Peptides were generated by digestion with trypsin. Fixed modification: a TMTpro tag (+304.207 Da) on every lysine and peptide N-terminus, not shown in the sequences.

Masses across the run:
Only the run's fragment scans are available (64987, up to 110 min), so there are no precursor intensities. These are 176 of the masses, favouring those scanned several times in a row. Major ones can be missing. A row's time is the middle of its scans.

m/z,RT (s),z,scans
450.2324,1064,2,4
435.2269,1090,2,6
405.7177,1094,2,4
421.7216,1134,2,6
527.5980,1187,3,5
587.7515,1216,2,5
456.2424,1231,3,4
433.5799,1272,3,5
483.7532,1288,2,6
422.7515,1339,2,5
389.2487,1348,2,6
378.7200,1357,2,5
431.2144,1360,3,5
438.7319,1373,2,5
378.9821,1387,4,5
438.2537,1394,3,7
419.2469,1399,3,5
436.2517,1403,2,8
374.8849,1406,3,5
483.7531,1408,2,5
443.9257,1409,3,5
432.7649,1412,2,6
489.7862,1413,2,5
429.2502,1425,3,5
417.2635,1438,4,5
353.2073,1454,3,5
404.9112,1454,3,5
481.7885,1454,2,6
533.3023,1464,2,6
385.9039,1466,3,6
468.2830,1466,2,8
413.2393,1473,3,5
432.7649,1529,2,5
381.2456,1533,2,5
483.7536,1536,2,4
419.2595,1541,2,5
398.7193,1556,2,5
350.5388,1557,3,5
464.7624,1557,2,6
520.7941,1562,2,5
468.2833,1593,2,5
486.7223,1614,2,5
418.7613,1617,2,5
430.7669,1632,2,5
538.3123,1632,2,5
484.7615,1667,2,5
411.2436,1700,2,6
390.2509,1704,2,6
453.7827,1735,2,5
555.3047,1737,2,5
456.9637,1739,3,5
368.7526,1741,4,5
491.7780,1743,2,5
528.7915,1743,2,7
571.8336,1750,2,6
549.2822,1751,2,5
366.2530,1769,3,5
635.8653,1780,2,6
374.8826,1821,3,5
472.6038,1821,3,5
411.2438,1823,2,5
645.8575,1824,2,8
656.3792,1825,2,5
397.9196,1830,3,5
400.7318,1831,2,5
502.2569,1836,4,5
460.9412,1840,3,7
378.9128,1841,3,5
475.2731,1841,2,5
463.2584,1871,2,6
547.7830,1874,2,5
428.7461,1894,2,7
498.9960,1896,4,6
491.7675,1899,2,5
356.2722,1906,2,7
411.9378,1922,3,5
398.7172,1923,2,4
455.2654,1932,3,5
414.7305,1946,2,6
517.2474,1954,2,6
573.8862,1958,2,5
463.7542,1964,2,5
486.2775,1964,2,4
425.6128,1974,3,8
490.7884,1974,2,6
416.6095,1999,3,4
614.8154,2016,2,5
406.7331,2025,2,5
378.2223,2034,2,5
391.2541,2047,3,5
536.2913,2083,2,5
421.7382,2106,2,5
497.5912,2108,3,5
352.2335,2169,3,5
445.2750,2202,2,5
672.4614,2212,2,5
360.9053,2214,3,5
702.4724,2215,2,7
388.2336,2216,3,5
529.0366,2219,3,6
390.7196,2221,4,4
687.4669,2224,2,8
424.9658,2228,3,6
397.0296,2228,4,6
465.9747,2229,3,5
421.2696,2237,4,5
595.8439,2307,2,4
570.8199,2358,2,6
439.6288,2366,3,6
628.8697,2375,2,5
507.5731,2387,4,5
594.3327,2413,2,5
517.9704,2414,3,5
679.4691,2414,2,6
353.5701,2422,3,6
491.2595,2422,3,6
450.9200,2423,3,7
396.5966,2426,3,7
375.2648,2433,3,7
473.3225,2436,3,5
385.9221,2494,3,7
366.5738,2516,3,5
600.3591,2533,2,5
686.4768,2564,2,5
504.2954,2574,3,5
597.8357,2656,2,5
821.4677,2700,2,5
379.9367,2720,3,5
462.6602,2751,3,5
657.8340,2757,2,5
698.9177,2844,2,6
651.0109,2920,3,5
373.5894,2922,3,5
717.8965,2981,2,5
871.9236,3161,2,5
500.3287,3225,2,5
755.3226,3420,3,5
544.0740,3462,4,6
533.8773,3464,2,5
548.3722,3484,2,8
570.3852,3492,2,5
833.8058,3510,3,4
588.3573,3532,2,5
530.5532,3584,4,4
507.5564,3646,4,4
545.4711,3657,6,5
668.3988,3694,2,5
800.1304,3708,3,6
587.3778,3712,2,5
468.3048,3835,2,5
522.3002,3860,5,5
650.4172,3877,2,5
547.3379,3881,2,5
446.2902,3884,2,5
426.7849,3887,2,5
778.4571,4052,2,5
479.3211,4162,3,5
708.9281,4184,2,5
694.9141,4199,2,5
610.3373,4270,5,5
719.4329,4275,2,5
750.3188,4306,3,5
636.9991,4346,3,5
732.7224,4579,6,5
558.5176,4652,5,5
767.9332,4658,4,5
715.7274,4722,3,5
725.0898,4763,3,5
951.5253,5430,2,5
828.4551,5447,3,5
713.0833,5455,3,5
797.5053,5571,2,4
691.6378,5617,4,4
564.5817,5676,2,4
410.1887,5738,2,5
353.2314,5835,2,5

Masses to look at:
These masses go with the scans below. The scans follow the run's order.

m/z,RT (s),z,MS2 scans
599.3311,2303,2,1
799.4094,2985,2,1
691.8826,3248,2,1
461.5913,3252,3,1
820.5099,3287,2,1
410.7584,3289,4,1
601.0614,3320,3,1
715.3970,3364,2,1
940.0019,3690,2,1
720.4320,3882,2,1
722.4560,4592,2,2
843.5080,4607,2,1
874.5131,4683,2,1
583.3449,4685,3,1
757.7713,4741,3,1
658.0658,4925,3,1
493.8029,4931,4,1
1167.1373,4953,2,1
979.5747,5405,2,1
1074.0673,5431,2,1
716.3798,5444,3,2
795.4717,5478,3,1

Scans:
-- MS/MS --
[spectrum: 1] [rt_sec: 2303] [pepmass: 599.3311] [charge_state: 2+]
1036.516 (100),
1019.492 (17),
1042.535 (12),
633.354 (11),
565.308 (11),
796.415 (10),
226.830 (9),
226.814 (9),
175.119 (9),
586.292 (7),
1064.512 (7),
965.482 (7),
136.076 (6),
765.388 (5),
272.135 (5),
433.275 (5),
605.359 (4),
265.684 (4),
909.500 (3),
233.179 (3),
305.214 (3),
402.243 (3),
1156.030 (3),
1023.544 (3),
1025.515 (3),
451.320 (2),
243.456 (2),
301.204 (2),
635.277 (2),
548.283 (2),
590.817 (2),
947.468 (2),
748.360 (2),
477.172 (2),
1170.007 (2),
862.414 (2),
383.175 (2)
Top hit: QAEYLNR
Reliability: confident, 98%
Peak identities: 175.12 (y1 +R); 402.24 (y3 +LN); 565.31 (y4 +Y); 765.39 (y6 +AE); 433.28 (b1 +Q); 633.35 (b3 +AE); 796.42 (b4 +Y); 909.50 (b5 +L); 1023.54 (b6 +N); 272.14 (y2-NH3); 548.28 (y4-NH3); 748.36 (y6-NH3); 605.36 (a3); 590.82 (precursor-NH3²⁺); 136.08 (Imm-Y); 305.21 (tag ion)

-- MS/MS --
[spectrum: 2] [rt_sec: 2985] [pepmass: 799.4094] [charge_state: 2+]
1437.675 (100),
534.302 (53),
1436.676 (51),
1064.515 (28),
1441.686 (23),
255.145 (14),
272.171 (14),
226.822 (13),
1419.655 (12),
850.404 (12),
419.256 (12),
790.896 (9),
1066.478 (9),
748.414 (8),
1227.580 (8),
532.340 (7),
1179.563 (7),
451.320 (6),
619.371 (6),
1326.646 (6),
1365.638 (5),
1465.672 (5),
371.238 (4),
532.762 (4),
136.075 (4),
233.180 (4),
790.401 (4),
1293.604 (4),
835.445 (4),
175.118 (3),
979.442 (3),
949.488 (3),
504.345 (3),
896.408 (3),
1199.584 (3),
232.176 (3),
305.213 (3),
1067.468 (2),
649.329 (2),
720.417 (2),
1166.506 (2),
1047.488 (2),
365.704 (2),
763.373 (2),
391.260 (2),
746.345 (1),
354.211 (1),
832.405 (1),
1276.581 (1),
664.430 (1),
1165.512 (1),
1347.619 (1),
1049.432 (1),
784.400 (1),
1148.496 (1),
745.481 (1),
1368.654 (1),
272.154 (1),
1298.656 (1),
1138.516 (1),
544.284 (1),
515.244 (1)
Top hit: NLSESNDYVPR
Reliability: confident, 99%
Peak identities: 175.12 (y1 +R); 272.17 (y2 +P); 371.24 (y3 +V); 534.30 (y4 +Y); 649.33 (y5 +D); 763.37 (y6 +N); 850.40 (y7 +S); 979.44 (y8 +E); 1066.48 (y9 +S); 1179.56 (y10 +L); 419.26 (b1 +N); 532.34 (b2 +L); 619.37 (b3 +S); 748.41 (b4 +E); 835.45 (b5 +S); 949.49 (b6 +N); 1064.52 (b7 +D); 1227.58 (b8 +Y); 1326.65 (b9 +V); 255.15 (y2-NH3); 354.21 (y3-NH3); 746.35 (y6-NH3); 1047.49 (b7-NH3); 391.26 (a1); 504.35 (a2); 720.42 (a4); 1199.58 (a8); 1298.66 (a9); 790.40 (precursor-H2O²⁺); 790.90 (precursor-NH3²⁺); 136.08 (Imm-Y); 305.21 (tag ion)

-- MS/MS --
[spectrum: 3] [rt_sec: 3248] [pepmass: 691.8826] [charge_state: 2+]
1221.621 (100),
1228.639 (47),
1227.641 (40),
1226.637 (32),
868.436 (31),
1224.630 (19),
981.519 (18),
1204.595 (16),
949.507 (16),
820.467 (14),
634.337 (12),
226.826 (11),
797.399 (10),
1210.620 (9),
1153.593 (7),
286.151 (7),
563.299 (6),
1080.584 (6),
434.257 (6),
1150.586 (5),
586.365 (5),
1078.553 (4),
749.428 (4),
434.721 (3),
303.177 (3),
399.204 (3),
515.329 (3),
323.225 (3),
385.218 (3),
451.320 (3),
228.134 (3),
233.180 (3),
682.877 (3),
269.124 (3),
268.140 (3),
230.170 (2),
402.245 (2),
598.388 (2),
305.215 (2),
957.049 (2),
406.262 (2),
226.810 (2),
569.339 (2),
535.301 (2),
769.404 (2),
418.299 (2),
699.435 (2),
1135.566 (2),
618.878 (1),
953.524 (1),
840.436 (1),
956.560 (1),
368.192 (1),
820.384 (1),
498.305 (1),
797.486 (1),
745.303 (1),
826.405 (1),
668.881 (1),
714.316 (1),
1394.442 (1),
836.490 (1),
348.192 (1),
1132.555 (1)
Top hit: EEAYALVQR
Reliability: confident, 99%
Peak identities: 303.18 (y2 +QR); 402.25 (y3 +V); 515.33 (y4 +L); 586.37 (y5 +A); 749.43 (y6 +Y); 820.47 (y7 +A); 949.51 (y8 +E); 434.26 (b1 +E); 563.30 (b2 +E); 634.34 (b3 +A); 797.40 (b4 +Y); 868.44 (b5 +A); 981.52 (b6 +L); 1080.58 (b7 +V); 286.15 (y2-NH3); 385.22 (y3-NH3); 498.31 (y4-NH3); 569.34 (y5-NH3); 406.26 (a1); 535.30 (a2); 769.40 (a4); 840.44 (a5); 953.52 (a6); 682.88 (precursor-H2O²⁺); 348.19 (int. YAL); 305.22 (tag ion)

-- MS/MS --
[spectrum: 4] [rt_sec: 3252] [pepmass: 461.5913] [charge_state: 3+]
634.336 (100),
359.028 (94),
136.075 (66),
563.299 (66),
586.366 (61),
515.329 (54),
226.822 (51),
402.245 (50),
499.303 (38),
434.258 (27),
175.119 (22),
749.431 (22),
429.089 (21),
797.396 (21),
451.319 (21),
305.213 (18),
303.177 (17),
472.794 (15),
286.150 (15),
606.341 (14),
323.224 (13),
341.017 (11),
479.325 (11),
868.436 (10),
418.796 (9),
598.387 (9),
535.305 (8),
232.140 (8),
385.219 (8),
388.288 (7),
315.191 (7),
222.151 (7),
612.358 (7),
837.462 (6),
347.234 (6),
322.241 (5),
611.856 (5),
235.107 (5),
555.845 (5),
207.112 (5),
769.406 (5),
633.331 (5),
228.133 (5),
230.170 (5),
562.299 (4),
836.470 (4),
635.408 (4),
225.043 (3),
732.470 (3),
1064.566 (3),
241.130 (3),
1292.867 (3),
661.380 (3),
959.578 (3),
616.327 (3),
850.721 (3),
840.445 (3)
Same neutral mass as scan 3, in a different charge state and at about the same time. Recurring here: that scan's b3, b4, b5, y2, y3, y4, y5 and y6.
Top hit: EEAYALVQR
Reliability: confident, 99%
Peak identities: 175.12 (y1 +R); 303.18 (y2 +Q); 402.25 (y3 +V); 515.33 (y4 +L); 586.37 (y5 +A); 749.43 (y6 +Y); 434.26 (b1 +E); 563.30 (b2 +E); 634.34 (b3 +A); 797.40 (b4 +Y); 868.44 (b5 +A); 286.15 (y2-NH3); 385.22 (y3-NH3); 616.33 (b3-H2O); 535.31 (a2); 606.34 (a3); 769.41 (a4); 840.45 (a5); 207.11 (int. AY-CO); 228.13 (int. VQ); 235.11 (int. AY); 136.08 (Imm-Y); 305.21 (tag ion)

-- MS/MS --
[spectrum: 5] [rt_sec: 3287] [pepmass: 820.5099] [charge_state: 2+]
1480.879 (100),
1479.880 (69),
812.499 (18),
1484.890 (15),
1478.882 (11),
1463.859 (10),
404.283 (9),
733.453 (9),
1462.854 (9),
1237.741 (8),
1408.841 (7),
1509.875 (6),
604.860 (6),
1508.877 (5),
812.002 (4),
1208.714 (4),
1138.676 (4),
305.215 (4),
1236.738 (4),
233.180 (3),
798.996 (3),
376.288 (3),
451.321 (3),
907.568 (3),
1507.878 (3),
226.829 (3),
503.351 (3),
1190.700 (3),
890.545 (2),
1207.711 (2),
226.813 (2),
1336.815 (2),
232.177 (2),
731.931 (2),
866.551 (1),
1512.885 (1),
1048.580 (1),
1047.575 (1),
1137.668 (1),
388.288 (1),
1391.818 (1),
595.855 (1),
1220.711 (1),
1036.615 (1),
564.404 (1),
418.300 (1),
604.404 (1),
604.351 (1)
Top hit: VVTFRPGQK
Reliability: fairly confident, 90%
Peak identities: 451.32 (y1 +K); 733.45 (y4 +PGQ); 1036.62 (y6 +FR); 1137.67 (y7 +T); 1236.74 (y8 +V); 404.28 (b1 +V); 503.35 (b2 +V); 604.40 (b3 +T); 907.57 (b5 +FR); 890.55 (b5-NH3); 376.29 (a1); 812.00 (precursor-NH3²⁺); 305.22 (tag ion)

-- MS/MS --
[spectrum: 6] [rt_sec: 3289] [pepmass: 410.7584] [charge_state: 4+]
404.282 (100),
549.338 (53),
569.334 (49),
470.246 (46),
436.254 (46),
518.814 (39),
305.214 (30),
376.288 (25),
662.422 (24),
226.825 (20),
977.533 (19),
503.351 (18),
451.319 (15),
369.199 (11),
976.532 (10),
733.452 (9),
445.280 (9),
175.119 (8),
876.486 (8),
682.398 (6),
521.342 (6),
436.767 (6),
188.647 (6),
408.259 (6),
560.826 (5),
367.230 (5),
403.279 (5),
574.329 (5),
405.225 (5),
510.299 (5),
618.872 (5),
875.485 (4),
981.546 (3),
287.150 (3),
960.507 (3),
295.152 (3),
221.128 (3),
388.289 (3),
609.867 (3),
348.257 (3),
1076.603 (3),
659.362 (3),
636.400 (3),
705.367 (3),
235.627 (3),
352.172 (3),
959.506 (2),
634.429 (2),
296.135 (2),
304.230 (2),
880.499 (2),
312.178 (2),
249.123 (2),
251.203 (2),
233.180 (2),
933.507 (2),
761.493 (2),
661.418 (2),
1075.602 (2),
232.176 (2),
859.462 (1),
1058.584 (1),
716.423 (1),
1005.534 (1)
The same neutral mass as scan 5, at another charge and at about the same time. Shared peaks include that scan's b1, b2, y1 and y4.
Top hit: VVTFRPGQK
Reliability: confident, 99%
Peak identities: 451.32 (y1 +K); 636.40 (y3 +GQ); 733.45 (y4 +P); 367.23 (y4²⁺); 445.28 (y5²⁺ +R); 518.81 (y6²⁺ +F); 569.33 (y7²⁺ +T); 618.87 (y8²⁺ +V); 404.28 (b1 +V); 503.35 (b2 +V); 716.42 (y4-NH3); 436.77 (y5-NH3²⁺); 510.30 (y6-NH3²⁺); 560.83 (y7-NH3²⁺); 609.87 (y8-H2O²⁺); 376.29 (a1); 221.13 (int. TF-CO); 249.12 (int. TF); 405.23 (int. TFR); 305.21 (tag ion)
Likely also present: MILVTGHR, charge 3, m/z 410.91; its peaks: 175.12 (y1); 312.18 (y2); 369.20 (y3); 470.25 (y4); 549.34 (b2); 662.42 (b3); 682.40 (y6); 761.49 (b4)

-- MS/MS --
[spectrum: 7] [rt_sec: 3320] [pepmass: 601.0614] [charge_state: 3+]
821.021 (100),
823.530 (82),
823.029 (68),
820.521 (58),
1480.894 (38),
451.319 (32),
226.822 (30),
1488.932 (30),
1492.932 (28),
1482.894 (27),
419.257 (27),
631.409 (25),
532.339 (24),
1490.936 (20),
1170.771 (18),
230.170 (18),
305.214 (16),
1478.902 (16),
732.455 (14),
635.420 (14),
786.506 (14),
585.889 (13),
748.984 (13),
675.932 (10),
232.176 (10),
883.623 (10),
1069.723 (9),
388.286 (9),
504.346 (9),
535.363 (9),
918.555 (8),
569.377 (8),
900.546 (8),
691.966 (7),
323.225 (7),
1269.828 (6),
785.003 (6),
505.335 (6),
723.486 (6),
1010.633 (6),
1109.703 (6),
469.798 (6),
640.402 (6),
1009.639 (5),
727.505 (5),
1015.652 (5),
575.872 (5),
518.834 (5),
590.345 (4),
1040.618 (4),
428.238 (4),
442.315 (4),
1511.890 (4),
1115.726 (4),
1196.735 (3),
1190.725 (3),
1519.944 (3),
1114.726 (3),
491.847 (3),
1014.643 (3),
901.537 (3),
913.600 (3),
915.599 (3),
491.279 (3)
Top hit: NIVTSVKK
Reliability: confident, 99%
Peak identities: 451.32 (y1 +K); 883.62 (y2 +K); 442.32 (y2²⁺); 491.85 (y3²⁺ +V); 1069.72 (y4 +S); 535.36 (y4²⁺); 1170.77 (y5 +T); 585.89 (y5²⁺); 1269.83 (y6 +V); 635.42 (y6²⁺); 691.97 (y7²⁺ +I); 419.26 (b1 +N); 532.34 (b2 +I); 631.41 (b3 +V); 732.46 (b4 +T); 918.56 (b6 +SV); 675.93 (b7²⁺ +K); 900.55 (b6-H2O); 901.54 (b6-NH3); 504.35 (a2); 305.21 (tag ion)

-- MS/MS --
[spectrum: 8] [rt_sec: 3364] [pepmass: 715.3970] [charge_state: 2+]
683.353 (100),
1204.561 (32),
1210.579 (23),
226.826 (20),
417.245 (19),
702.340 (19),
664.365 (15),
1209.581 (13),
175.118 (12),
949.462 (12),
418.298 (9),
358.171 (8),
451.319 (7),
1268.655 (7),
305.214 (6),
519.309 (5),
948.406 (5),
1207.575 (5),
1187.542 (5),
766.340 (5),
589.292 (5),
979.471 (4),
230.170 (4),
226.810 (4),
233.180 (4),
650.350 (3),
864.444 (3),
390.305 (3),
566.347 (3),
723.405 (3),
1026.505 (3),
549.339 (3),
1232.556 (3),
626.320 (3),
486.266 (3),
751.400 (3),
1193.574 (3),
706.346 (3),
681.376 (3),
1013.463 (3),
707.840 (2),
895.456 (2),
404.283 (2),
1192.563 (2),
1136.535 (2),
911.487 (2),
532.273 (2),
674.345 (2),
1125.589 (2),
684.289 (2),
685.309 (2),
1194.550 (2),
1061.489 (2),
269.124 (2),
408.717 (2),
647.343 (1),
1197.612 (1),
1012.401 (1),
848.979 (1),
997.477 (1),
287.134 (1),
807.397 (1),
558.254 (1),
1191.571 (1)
Top hit: VDMVDDK
Reliability: fairly confident, 90%
Peak identities: 451.32 (y1 +K); 566.35 (y2 +D); 681.38 (y3 +D); 911.49 (y5 +MV); 1026.51 (y6 +D); 404.28 (b1 +V); 519.31 (b2 +D); 650.35 (b3 +M); 864.44 (b5 +VD); 979.47 (b6 +D); 305.21 (tag ion)
Likely also present: LMDSM(+15.99)DLER, charge 2, m/z 715.35; its peaks: 175.12 (y1); 417.25 (y3); 532.27 (y4); 549.34 (b2); 664.37 (b3); 751.40 (b4); 766.34 (y6); 1012.40 (y8); 1013.46 (b6)

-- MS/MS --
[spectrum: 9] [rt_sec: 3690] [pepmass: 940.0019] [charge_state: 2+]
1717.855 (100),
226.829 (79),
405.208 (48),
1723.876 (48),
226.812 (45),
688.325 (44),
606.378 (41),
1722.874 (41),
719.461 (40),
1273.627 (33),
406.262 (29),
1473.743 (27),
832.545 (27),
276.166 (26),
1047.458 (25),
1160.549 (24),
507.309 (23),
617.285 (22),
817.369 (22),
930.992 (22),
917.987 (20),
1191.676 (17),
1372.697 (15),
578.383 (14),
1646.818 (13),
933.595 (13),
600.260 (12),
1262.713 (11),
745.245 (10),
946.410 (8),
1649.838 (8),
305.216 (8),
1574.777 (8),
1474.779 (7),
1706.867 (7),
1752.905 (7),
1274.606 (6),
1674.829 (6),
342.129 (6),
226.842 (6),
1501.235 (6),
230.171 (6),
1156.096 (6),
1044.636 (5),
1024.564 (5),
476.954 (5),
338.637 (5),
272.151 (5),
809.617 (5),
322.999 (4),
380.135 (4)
Top hit: TTVLLTEEAPDETR
Reliability: confident, 99%
Peak identities: 276.17 (y2 +TR); 405.21 (y3 +E); 617.29 (y5 +PD); 688.33 (y6 +A); 817.37 (y7 +E); 946.41 (y8 +E); 1047.46 (y9 +T); 1160.55 (y10 +L); 1273.63 (y11 +L); 1372.70 (y12 +V); 1473.74 (y13 +T); 406.26 (b1 +T); 507.31 (b2 +T); 606.38 (b3 +V); 719.46 (b4 +L); 832.55 (b5 +L); 933.60 (b6 +T); 1191.68 (b8 +EE); 1262.71 (b9 +A); 600.26 (y5-NH3); 578.38 (a3); 930.99 (precursor-H2O²⁺); 342.13 (int. PDE); 305.22 (tag ion)

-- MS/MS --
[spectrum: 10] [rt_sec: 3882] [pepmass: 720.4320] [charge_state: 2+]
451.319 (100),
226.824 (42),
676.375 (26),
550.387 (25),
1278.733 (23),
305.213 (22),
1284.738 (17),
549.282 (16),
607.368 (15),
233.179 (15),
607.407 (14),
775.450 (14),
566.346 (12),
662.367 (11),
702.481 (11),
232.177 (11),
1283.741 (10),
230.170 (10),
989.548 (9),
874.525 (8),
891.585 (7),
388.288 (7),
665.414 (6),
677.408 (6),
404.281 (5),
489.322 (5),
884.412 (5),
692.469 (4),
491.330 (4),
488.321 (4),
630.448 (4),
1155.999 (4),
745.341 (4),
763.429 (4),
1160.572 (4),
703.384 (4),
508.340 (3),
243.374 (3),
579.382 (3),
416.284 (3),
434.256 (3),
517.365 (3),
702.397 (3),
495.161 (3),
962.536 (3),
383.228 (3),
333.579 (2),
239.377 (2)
Top hit: EDLLVDK
Reliability: confident, 99%
Peak identities: 451.32 (y1 +K); 566.35 (y2 +D); 665.41 (y3 +V); 891.59 (y5 +LL); 434.26 (b1 +E); 549.28 (b2 +D); 662.37 (b3 +L); 775.45 (b4 +L); 874.53 (b5 +V); 989.55 (b6 +D); 305.21 (tag ion)

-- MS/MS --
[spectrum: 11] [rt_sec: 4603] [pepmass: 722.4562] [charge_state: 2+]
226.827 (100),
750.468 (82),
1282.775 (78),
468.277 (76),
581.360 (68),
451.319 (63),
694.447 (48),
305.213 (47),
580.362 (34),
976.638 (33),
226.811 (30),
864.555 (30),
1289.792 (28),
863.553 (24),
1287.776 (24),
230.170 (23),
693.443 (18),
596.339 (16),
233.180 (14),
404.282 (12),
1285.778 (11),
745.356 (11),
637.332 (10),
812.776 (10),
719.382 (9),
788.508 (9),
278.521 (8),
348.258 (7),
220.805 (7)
Top hit: YLIGLEK
Reliability: confident, 99%
Peak identities: 451.32 (y1 +K); 580.36 (y2 +E); 693.44 (y3 +L); 750.47 (y4 +G); 863.55 (y5 +I); 976.64 (y6 +L); 468.28 (b1 +Y); 581.36 (b2 +L); 694.45 (b3 +I); 864.56 (b5 +GL); 305.21 (tag ion)

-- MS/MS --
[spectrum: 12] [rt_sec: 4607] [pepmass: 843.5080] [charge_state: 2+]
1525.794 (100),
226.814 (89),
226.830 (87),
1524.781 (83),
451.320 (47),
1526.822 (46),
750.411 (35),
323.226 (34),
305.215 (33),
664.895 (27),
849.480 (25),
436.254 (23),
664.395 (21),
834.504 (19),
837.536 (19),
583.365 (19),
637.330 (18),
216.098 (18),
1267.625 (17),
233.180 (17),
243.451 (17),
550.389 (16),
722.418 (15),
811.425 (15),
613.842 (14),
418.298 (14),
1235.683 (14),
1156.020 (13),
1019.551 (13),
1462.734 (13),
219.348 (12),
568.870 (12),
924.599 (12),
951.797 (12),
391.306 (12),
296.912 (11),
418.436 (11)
Top hit: MSNLVTSVVK
Reliability: confident, 99%
Peak identities: 451.32 (y1 +K); 550.39 (y2 +V); 837.54 (y5 +TSV); 436.25 (b1 +M); 637.33 (b3 +SN); 750.41 (b4 +L); 849.48 (b5 +V); 1019.55 (b7-H2O); 722.42 (a4); 834.50 (precursor-H2O²⁺); 305.22 (tag ion)

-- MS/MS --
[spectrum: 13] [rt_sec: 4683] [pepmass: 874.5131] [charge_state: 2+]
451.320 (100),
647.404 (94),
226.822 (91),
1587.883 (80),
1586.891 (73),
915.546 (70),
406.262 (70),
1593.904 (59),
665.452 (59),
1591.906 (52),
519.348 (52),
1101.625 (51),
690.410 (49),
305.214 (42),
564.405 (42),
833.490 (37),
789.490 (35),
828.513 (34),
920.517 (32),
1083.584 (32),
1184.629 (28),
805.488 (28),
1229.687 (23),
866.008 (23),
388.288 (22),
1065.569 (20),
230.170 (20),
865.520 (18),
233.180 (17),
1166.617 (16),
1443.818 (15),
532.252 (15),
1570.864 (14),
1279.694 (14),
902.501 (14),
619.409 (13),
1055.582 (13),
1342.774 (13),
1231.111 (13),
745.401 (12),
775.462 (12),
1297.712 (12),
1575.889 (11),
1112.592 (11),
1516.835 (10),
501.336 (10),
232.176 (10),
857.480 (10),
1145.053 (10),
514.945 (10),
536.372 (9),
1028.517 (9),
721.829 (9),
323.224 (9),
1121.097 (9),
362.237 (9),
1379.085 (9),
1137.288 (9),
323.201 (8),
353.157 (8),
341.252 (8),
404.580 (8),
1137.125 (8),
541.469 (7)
Top hit: TLQWSYTLK
Reliability: confident, 99%
Peak identities: 451.32 (y1 +K); 564.41 (y2 +L); 665.45 (y3 +T); 828.51 (y4 +Y); 915.55 (y5 +S); 1101.63 (y6 +W); 1229.69 (y7 +Q); 1342.77 (y8 +L); 406.26 (b1 +T); 519.35 (b2 +L); 647.40 (b3 +Q); 833.49 (b4 +W); 920.52 (b5 +S); 1083.58 (b6 +Y); 1184.63 (b7 +T); 1297.71 (b8 +L); 501.34 (b2-H2O); 902.50 (b5-H2O); 1065.57 (b6-H2O); 1166.62 (b7-H2O); 1279.69 (b8-H2O); 619.41 (a3); 805.49 (a4); 1055.58 (a6); 865.52 (precursor-H2O²⁺); 866.01 (precursor-NH3²⁺); 305.21 (tag ion)

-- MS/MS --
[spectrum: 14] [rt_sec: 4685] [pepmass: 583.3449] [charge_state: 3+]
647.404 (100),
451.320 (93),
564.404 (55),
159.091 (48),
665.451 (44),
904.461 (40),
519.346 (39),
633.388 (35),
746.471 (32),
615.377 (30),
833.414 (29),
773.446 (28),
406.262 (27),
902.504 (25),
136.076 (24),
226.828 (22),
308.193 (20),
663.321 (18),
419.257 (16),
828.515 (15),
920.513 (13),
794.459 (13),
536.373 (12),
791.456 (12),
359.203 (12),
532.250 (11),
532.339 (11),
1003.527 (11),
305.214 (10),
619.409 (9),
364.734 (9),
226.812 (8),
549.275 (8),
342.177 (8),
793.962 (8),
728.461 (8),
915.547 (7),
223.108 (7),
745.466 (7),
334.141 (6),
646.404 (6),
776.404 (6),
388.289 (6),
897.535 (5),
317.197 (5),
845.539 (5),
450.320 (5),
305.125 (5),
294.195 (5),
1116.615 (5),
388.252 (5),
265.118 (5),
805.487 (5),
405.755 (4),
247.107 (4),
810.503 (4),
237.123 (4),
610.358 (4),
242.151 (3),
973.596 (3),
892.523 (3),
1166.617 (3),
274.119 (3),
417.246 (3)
Same neutral mass as scan 13, in a different charge state and at about the same time. The peaks in common include scan 13's b2, b3, b5, y1, y2, y3, y4 and y5.
Top hit: TLQWSYTLK
Reliability: confident, 99%
Peak identities: 451.32 (y1 +K); 564.40 (y2 +L); 665.45 (y3 +T); 828.52 (y4 +Y); 915.55 (y5 +S); 406.26 (b1 +T); 519.35 (b2 +L); 647.40 (b3 +Q); 920.51 (b5 +WS); 810.50 (y4-H2O); 405.76 (y4-H2O²⁺); 897.54 (y5-H2O); 902.50 (b5-H2O); 1166.62 (b7-H2O); 619.41 (a3); 892.52 (a5); 237.12 (int. YT-CO); 242.15 (int. LQ); 247.11 (int. YT-H2O); 265.12 (int. YT); 274.12 (int. WS); 136.08 (Imm-Y); 159.09 (Imm-W); 305.21 (tag ion)

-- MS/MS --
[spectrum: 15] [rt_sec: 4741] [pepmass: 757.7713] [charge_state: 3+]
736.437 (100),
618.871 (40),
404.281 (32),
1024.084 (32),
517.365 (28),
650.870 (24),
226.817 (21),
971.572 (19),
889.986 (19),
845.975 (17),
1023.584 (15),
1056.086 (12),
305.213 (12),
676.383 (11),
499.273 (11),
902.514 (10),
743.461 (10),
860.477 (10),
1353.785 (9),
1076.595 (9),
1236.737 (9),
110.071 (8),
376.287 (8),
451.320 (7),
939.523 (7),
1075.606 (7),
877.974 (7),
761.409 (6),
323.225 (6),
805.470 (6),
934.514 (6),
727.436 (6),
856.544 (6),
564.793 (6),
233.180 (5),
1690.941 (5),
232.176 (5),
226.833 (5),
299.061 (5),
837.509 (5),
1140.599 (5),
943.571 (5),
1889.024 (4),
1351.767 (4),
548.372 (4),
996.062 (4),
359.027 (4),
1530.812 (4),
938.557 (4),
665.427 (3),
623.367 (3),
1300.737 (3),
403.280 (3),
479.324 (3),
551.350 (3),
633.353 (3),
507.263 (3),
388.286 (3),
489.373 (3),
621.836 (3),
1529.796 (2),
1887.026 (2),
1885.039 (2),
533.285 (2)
Top hit: VLPELN(+0.98)GKLTGM(+15.99)AFR
Reliability: tentative, 60%
Peak identities: 1300.74 (y9); 650.87 (y9²⁺); 877.97 (y13²⁺); 934.51 (y14²⁺ +L); 404.28 (b1 +V); 517.37 (b2 +L); 743.46 (b4 +PE); 856.54 (b5 +L); 971.57 (b6 +N(+0.98)); 533.29 (y5-CH4SO); 1236.74 (y9-CH4SO); 618.87 (y9-CH4SO²⁺); 1351.77 (y10-CH4SO); 1690.94 (y13-CH4SO); 845.98 (y13-CH4SO²⁺); 902.51 (y14-CH4SO²⁺); 376.29 (a1); 489.37 (a2); 943.57 (a6); 736.44 (precursor-CH4SO³⁺); 305.21 (tag ion)

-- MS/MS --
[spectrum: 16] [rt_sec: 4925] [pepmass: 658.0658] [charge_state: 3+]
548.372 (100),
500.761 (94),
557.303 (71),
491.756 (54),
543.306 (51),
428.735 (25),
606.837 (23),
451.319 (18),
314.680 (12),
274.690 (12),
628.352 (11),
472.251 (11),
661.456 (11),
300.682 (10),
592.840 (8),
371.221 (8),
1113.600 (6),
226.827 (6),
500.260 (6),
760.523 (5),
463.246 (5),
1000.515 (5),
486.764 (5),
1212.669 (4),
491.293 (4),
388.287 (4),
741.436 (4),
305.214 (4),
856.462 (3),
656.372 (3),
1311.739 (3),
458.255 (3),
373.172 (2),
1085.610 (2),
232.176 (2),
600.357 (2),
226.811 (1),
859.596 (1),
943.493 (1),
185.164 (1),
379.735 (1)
Top hit: WHLDSGLVVIPK
Reliability: confident, 99%
Peak identities: 451.32 (y1 +K); 548.37 (y2 +P); 274.69 (y2²⁺); 661.46 (y3 +I); 760.52 (y4 +V); 859.60 (y5 +V); 491.29 (b1 +W); 628.35 (b2 +H); 314.68 (b2²⁺); 741.44 (b3 +L); 371.22 (b3²⁺); 856.46 (b4 +D); 428.74 (b4²⁺); 943.49 (b5 +S); 472.25 (b5²⁺); 1000.52 (b6 +G); 500.76 (b6²⁺); 1113.60 (b7 +L); 557.30 (b7²⁺); 1212.67 (b8 +V); 606.84 (b8²⁺); 1311.74 (b9 +V); 656.37 (b9²⁺); 463.25 (b5-H2O²⁺); 491.76 (b6-H2O²⁺); 600.36 (a2); 1085.61 (a7); 373.17 (int. LDSG); 305.21 (tag ion)

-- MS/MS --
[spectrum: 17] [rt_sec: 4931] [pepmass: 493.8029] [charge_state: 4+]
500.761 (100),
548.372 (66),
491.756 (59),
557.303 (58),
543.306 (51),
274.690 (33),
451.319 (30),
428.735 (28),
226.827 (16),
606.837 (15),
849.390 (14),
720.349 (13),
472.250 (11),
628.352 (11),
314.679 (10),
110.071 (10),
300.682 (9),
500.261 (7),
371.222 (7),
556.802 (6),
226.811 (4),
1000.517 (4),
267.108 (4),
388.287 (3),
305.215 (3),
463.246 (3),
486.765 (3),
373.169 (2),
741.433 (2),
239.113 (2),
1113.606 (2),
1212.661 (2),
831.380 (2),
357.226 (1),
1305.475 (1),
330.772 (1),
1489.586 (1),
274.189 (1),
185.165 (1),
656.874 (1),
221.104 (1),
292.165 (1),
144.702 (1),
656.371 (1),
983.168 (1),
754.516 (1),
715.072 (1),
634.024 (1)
The same neutral mass as scan 16, in a different charge state and at about the same time. Recurring here: that scan's b7, b7²⁺, b8, b8²⁺, b9²⁺, y1, y2 and y2²⁺.
Top hit: WHLDSGLVVIPK
Reliability: confident, 99%
Peak identities: 451.32 (y1 +K); 548.37 (y2 +P); 274.69 (y2²⁺); 628.35 (b2 +WH); 314.68 (b2²⁺); 741.43 (b3 +L); 371.22 (b3²⁺); 428.74 (b4²⁺ +D); 472.25 (b5²⁺ +S); 1000.52 (b6 +G); 500.76 (b6²⁺); 1113.61 (b7 +L); 557.30 (b7²⁺); 1212.66 (b8 +V); 606.84 (b8²⁺); 656.37 (b9²⁺ +V); 463.25 (b5-H2O²⁺); 491.76 (b6-H2O²⁺); 373.17 (int. LDSG); 110.07 (Imm-H); 305.22 (tag ion); 656.87 (b9²⁺ isotope)

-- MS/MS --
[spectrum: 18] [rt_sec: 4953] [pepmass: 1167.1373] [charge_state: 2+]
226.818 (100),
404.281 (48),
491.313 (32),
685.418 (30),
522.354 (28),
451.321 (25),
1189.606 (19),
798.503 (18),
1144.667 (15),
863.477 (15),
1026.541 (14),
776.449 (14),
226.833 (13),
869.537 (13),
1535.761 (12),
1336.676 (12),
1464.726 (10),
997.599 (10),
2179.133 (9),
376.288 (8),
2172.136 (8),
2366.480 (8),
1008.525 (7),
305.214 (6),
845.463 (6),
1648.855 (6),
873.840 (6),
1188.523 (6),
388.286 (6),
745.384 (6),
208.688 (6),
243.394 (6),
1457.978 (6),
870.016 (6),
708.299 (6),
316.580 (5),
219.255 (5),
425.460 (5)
Top hit: VSPTSSYYFQALYAK
Reliability: confident, 99%
Peak identities: 451.32 (y1 +K); 522.35 (y2 +A); 685.42 (y3 +Y); 798.50 (y4 +L); 869.54 (y5 +A); 997.60 (y6 +Q); 1144.67 (y7 +F); 404.28 (b1 +V); 491.31 (b2 +S); 776.45 (b5 +PTS); 863.48 (b6 +S); 1026.54 (b7 +Y); 1189.61 (b8 +Y); 1336.68 (b9 +F); 1464.73 (b10 +Q); 1535.76 (b11 +A); 1648.86 (b12 +L); 845.46 (b6-H2O); 1008.53 (b7-H2O); 376.29 (a1); 305.21 (tag ion)

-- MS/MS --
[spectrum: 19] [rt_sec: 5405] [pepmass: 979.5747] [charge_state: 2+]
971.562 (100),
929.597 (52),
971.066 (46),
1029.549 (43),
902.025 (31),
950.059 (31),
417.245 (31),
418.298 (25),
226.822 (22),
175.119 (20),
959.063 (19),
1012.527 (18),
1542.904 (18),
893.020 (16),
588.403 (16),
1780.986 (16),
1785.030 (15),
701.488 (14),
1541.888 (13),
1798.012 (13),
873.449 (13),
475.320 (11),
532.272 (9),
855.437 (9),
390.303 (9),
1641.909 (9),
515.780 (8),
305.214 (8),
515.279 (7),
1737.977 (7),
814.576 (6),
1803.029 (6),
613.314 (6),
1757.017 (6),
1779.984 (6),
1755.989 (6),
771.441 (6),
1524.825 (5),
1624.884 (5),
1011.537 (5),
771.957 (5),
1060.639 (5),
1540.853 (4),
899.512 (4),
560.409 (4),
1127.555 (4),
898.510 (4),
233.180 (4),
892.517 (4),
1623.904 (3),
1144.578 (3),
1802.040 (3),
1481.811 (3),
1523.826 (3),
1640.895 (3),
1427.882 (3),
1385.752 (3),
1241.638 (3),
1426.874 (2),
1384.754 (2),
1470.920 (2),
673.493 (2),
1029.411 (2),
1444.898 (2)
Top hit: IGLLLDMPLRDIER
Reliability: confident, 99%
Peak identities: 175.12 (y1 +R); 417.25 (y3 +IE); 532.27 (y4 +D); 898.51 (y7 +PLR); 1029.55 (y8 +M); 515.28 (y8²⁺); 1144.58 (y9 +D); 1540.85 (y13); 418.30 (b1 +I); 475.32 (b2 +G); 588.40 (b3 +L); 701.49 (b4 +L); 814.58 (b5 +L); 929.60 (b6 +D); 1060.64 (b7 +M); 1426.87 (b10 +PLR); 892.52 (b13²⁺ +DIE); 1011.54 (y8-H2O); 1012.53 (y8-NH3); 1127.56 (y9-NH3); 1523.83 (y13-NH3); 390.30 (a1); 560.41 (a3); 673.49 (a4); 971.07 (precursor-NH3²⁺); 305.21 (tag ion); 515.78 (y8²⁺ isotope); 899.51 (y7 isotope); 971.56 (precursor-NH3²⁺ isotope); 1427.88 (b10 isotope); 1524.83 (y13-NH3 isotope)

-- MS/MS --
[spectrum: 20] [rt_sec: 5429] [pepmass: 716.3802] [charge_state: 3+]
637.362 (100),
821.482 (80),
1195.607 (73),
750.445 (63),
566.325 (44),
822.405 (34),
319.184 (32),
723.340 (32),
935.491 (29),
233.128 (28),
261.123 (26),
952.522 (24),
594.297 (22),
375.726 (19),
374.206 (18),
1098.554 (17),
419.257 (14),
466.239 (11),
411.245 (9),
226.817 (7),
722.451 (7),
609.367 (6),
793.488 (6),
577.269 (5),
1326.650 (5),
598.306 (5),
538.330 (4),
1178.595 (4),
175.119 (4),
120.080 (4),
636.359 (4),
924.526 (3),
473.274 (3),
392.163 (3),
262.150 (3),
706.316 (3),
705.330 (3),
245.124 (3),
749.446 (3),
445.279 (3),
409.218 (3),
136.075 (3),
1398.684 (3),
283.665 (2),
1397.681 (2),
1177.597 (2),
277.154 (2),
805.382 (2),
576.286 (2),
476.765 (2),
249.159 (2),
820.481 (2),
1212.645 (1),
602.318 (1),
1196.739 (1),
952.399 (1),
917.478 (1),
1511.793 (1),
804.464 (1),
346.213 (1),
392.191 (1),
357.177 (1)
Top hit: NFALAMPYLVEQGFSR
Reliability: confident, 99%
Peak identities: 175.12 (y1 +R); 262.15 (y2 +S); 409.22 (y3 +F); 466.24 (y4 +G); 594.30 (y5 +Q); 723.34 (y6 +E); 822.41 (y7 +V); 935.49 (y8 +L); 1098.55 (y9 +Y); 1195.61 (y10 +P); 598.31 (y10²⁺); 1326.65 (y11 +M); 1397.68 (y12 +A); 419.26 (b1 +N); 566.33 (b2 +F); 637.36 (b3 +A); 750.45 (b4 +L); 821.48 (b5 +A); 952.52 (b6 +M); 1212.65 (b8 +PY); 245.12 (y2-NH3); 392.19 (y3-NH3); 576.29 (y5-H2O); 577.27 (y5-NH3); 705.33 (y6-H2O); 706.32 (y6-NH3); 805.38 (y7-NH3); 917.48 (y8-H2O); 1177.60 (y10-H2O); 538.33 (a2); 609.37 (a3); 722.45 (a4); 793.49 (a5); 924.53 (a6); 233.13 (int. PY-CO); 249.16 (int. YL-CO); 261.12 (int. PY); 277.15 (int. YL); 357.18 (int. VEQ); 374.21 (int. PYL); 392.16 (int. MPY); 473.27 (int. PYLV); 602.32 (int. PYLVE); 120.08 (Imm-F); 136.08 (Imm-Y); 1398.68 (y12 isotope)

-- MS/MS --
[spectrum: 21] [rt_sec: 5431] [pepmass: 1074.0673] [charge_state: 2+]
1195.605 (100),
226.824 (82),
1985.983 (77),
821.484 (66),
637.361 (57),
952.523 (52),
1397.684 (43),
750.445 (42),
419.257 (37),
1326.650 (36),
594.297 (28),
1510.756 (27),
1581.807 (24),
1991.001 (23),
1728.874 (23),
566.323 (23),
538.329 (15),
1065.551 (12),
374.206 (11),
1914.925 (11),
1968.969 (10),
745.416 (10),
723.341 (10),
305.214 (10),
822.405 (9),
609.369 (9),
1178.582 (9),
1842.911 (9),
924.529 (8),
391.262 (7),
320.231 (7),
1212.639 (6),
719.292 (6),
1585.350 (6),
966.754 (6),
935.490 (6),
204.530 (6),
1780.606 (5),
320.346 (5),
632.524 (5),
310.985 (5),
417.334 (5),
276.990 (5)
Same neutral mass as scan 20, in a different charge state and at about the same time. Recurring here: scan 20's b8, y5, y6, y7, y8, y10, y11 and y12.
Top hit: NFALAMPYLVEQGFSR
Reliability: confident, 99%
Peak identities: 594.30 (y5); 723.34 (y6 +E); 822.41 (y7 +V); 935.49 (y8 +L); 1195.61 (y10 +PY); 1326.65 (y11 +M); 1397.68 (y12 +A); 1510.76 (y13 +L); 1581.81 (y14 +A); 1728.87 (y15 +F); 419.26 (b1 +N); 566.32 (b2 +F); 637.36 (b3 +A); 750.45 (b4 +L); 821.48 (b5 +A); 952.52 (b6 +M); 1212.64 (b8 +PY); 1178.58 (y10-NH3); 391.26 (a1); 538.33 (a2); 609.37 (a3); 924.53 (a6); 1065.55 (precursor-NH3²⁺); 374.21 (int. PYL); 305.21 (tag ion)

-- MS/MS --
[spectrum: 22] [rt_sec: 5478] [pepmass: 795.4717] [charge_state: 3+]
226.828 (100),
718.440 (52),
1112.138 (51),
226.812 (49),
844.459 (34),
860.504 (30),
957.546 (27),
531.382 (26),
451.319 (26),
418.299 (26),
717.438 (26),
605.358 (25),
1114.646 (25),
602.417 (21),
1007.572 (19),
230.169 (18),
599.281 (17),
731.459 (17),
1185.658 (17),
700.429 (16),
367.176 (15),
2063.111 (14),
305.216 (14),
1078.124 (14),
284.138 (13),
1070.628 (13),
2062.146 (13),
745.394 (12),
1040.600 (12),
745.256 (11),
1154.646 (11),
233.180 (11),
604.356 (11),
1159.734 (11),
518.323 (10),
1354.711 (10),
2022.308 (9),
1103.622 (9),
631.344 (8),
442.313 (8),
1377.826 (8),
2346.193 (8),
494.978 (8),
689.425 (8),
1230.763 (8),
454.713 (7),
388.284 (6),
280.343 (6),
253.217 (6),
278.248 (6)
Top hit: LLAEEFFAEFKK
Reliability: confident, 99%
Peak identities: 451.32 (y1 +K); 442.31 (y2²⁺ +K); 1159.73 (y4 +EF); 1230.76 (y5 +A); 1377.83 (y6 +F); 689.43 (y6²⁺); 418.30 (b1 +L); 531.38 (b2 +L); 602.42 (b3 +A); 731.46 (b4 +E); 860.50 (b5 +E); 1007.57 (b6 +F); 1154.65 (b7 +F); 1354.71 (b9 +AE); 305.22 (tag ion)
Likely also present: AAASLPWTVDILVNNAGITR, charge 3, m/z 796.12; its peaks: 518.32 (b3); 605.36 (b4); 718.44 (b5); 745.39 (y7); 844.46 (y8); 957.55 (y9); 1070.63 (y10); 1185.66 (y11)

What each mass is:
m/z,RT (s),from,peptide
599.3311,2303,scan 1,QAEYLNR
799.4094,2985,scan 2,NLSESNDYVPR
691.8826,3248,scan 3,EEAYALVQR
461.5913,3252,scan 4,EEAYALVQR
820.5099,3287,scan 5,VVTFRPGQK
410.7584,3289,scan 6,VVTFRPGQK
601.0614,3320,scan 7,NIVTSVKK
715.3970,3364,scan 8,VDMVDDK
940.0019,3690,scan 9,TTVLLTEEAPDETR
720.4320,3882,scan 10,EDLLVDK
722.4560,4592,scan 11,YLIGLEK
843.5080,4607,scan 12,MSNLVTSVVK
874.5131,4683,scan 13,TLQWSYTLK
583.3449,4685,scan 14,TLQWSYTLK
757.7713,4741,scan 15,VLPELN(+0.98)GKLTGM(+15.99)AFR (uncertain)
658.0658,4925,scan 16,WHLDSGLVVIPK
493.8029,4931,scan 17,WHLDSGLVVIPK
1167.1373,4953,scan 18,VSPTSSYYFQALYAK
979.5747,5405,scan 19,IGLLLDMPLRDIER
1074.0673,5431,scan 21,NFALAMPYLVEQGFSR
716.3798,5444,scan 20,NFALAMPYLVEQGFSR
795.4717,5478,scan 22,LLAEEFFAEFKK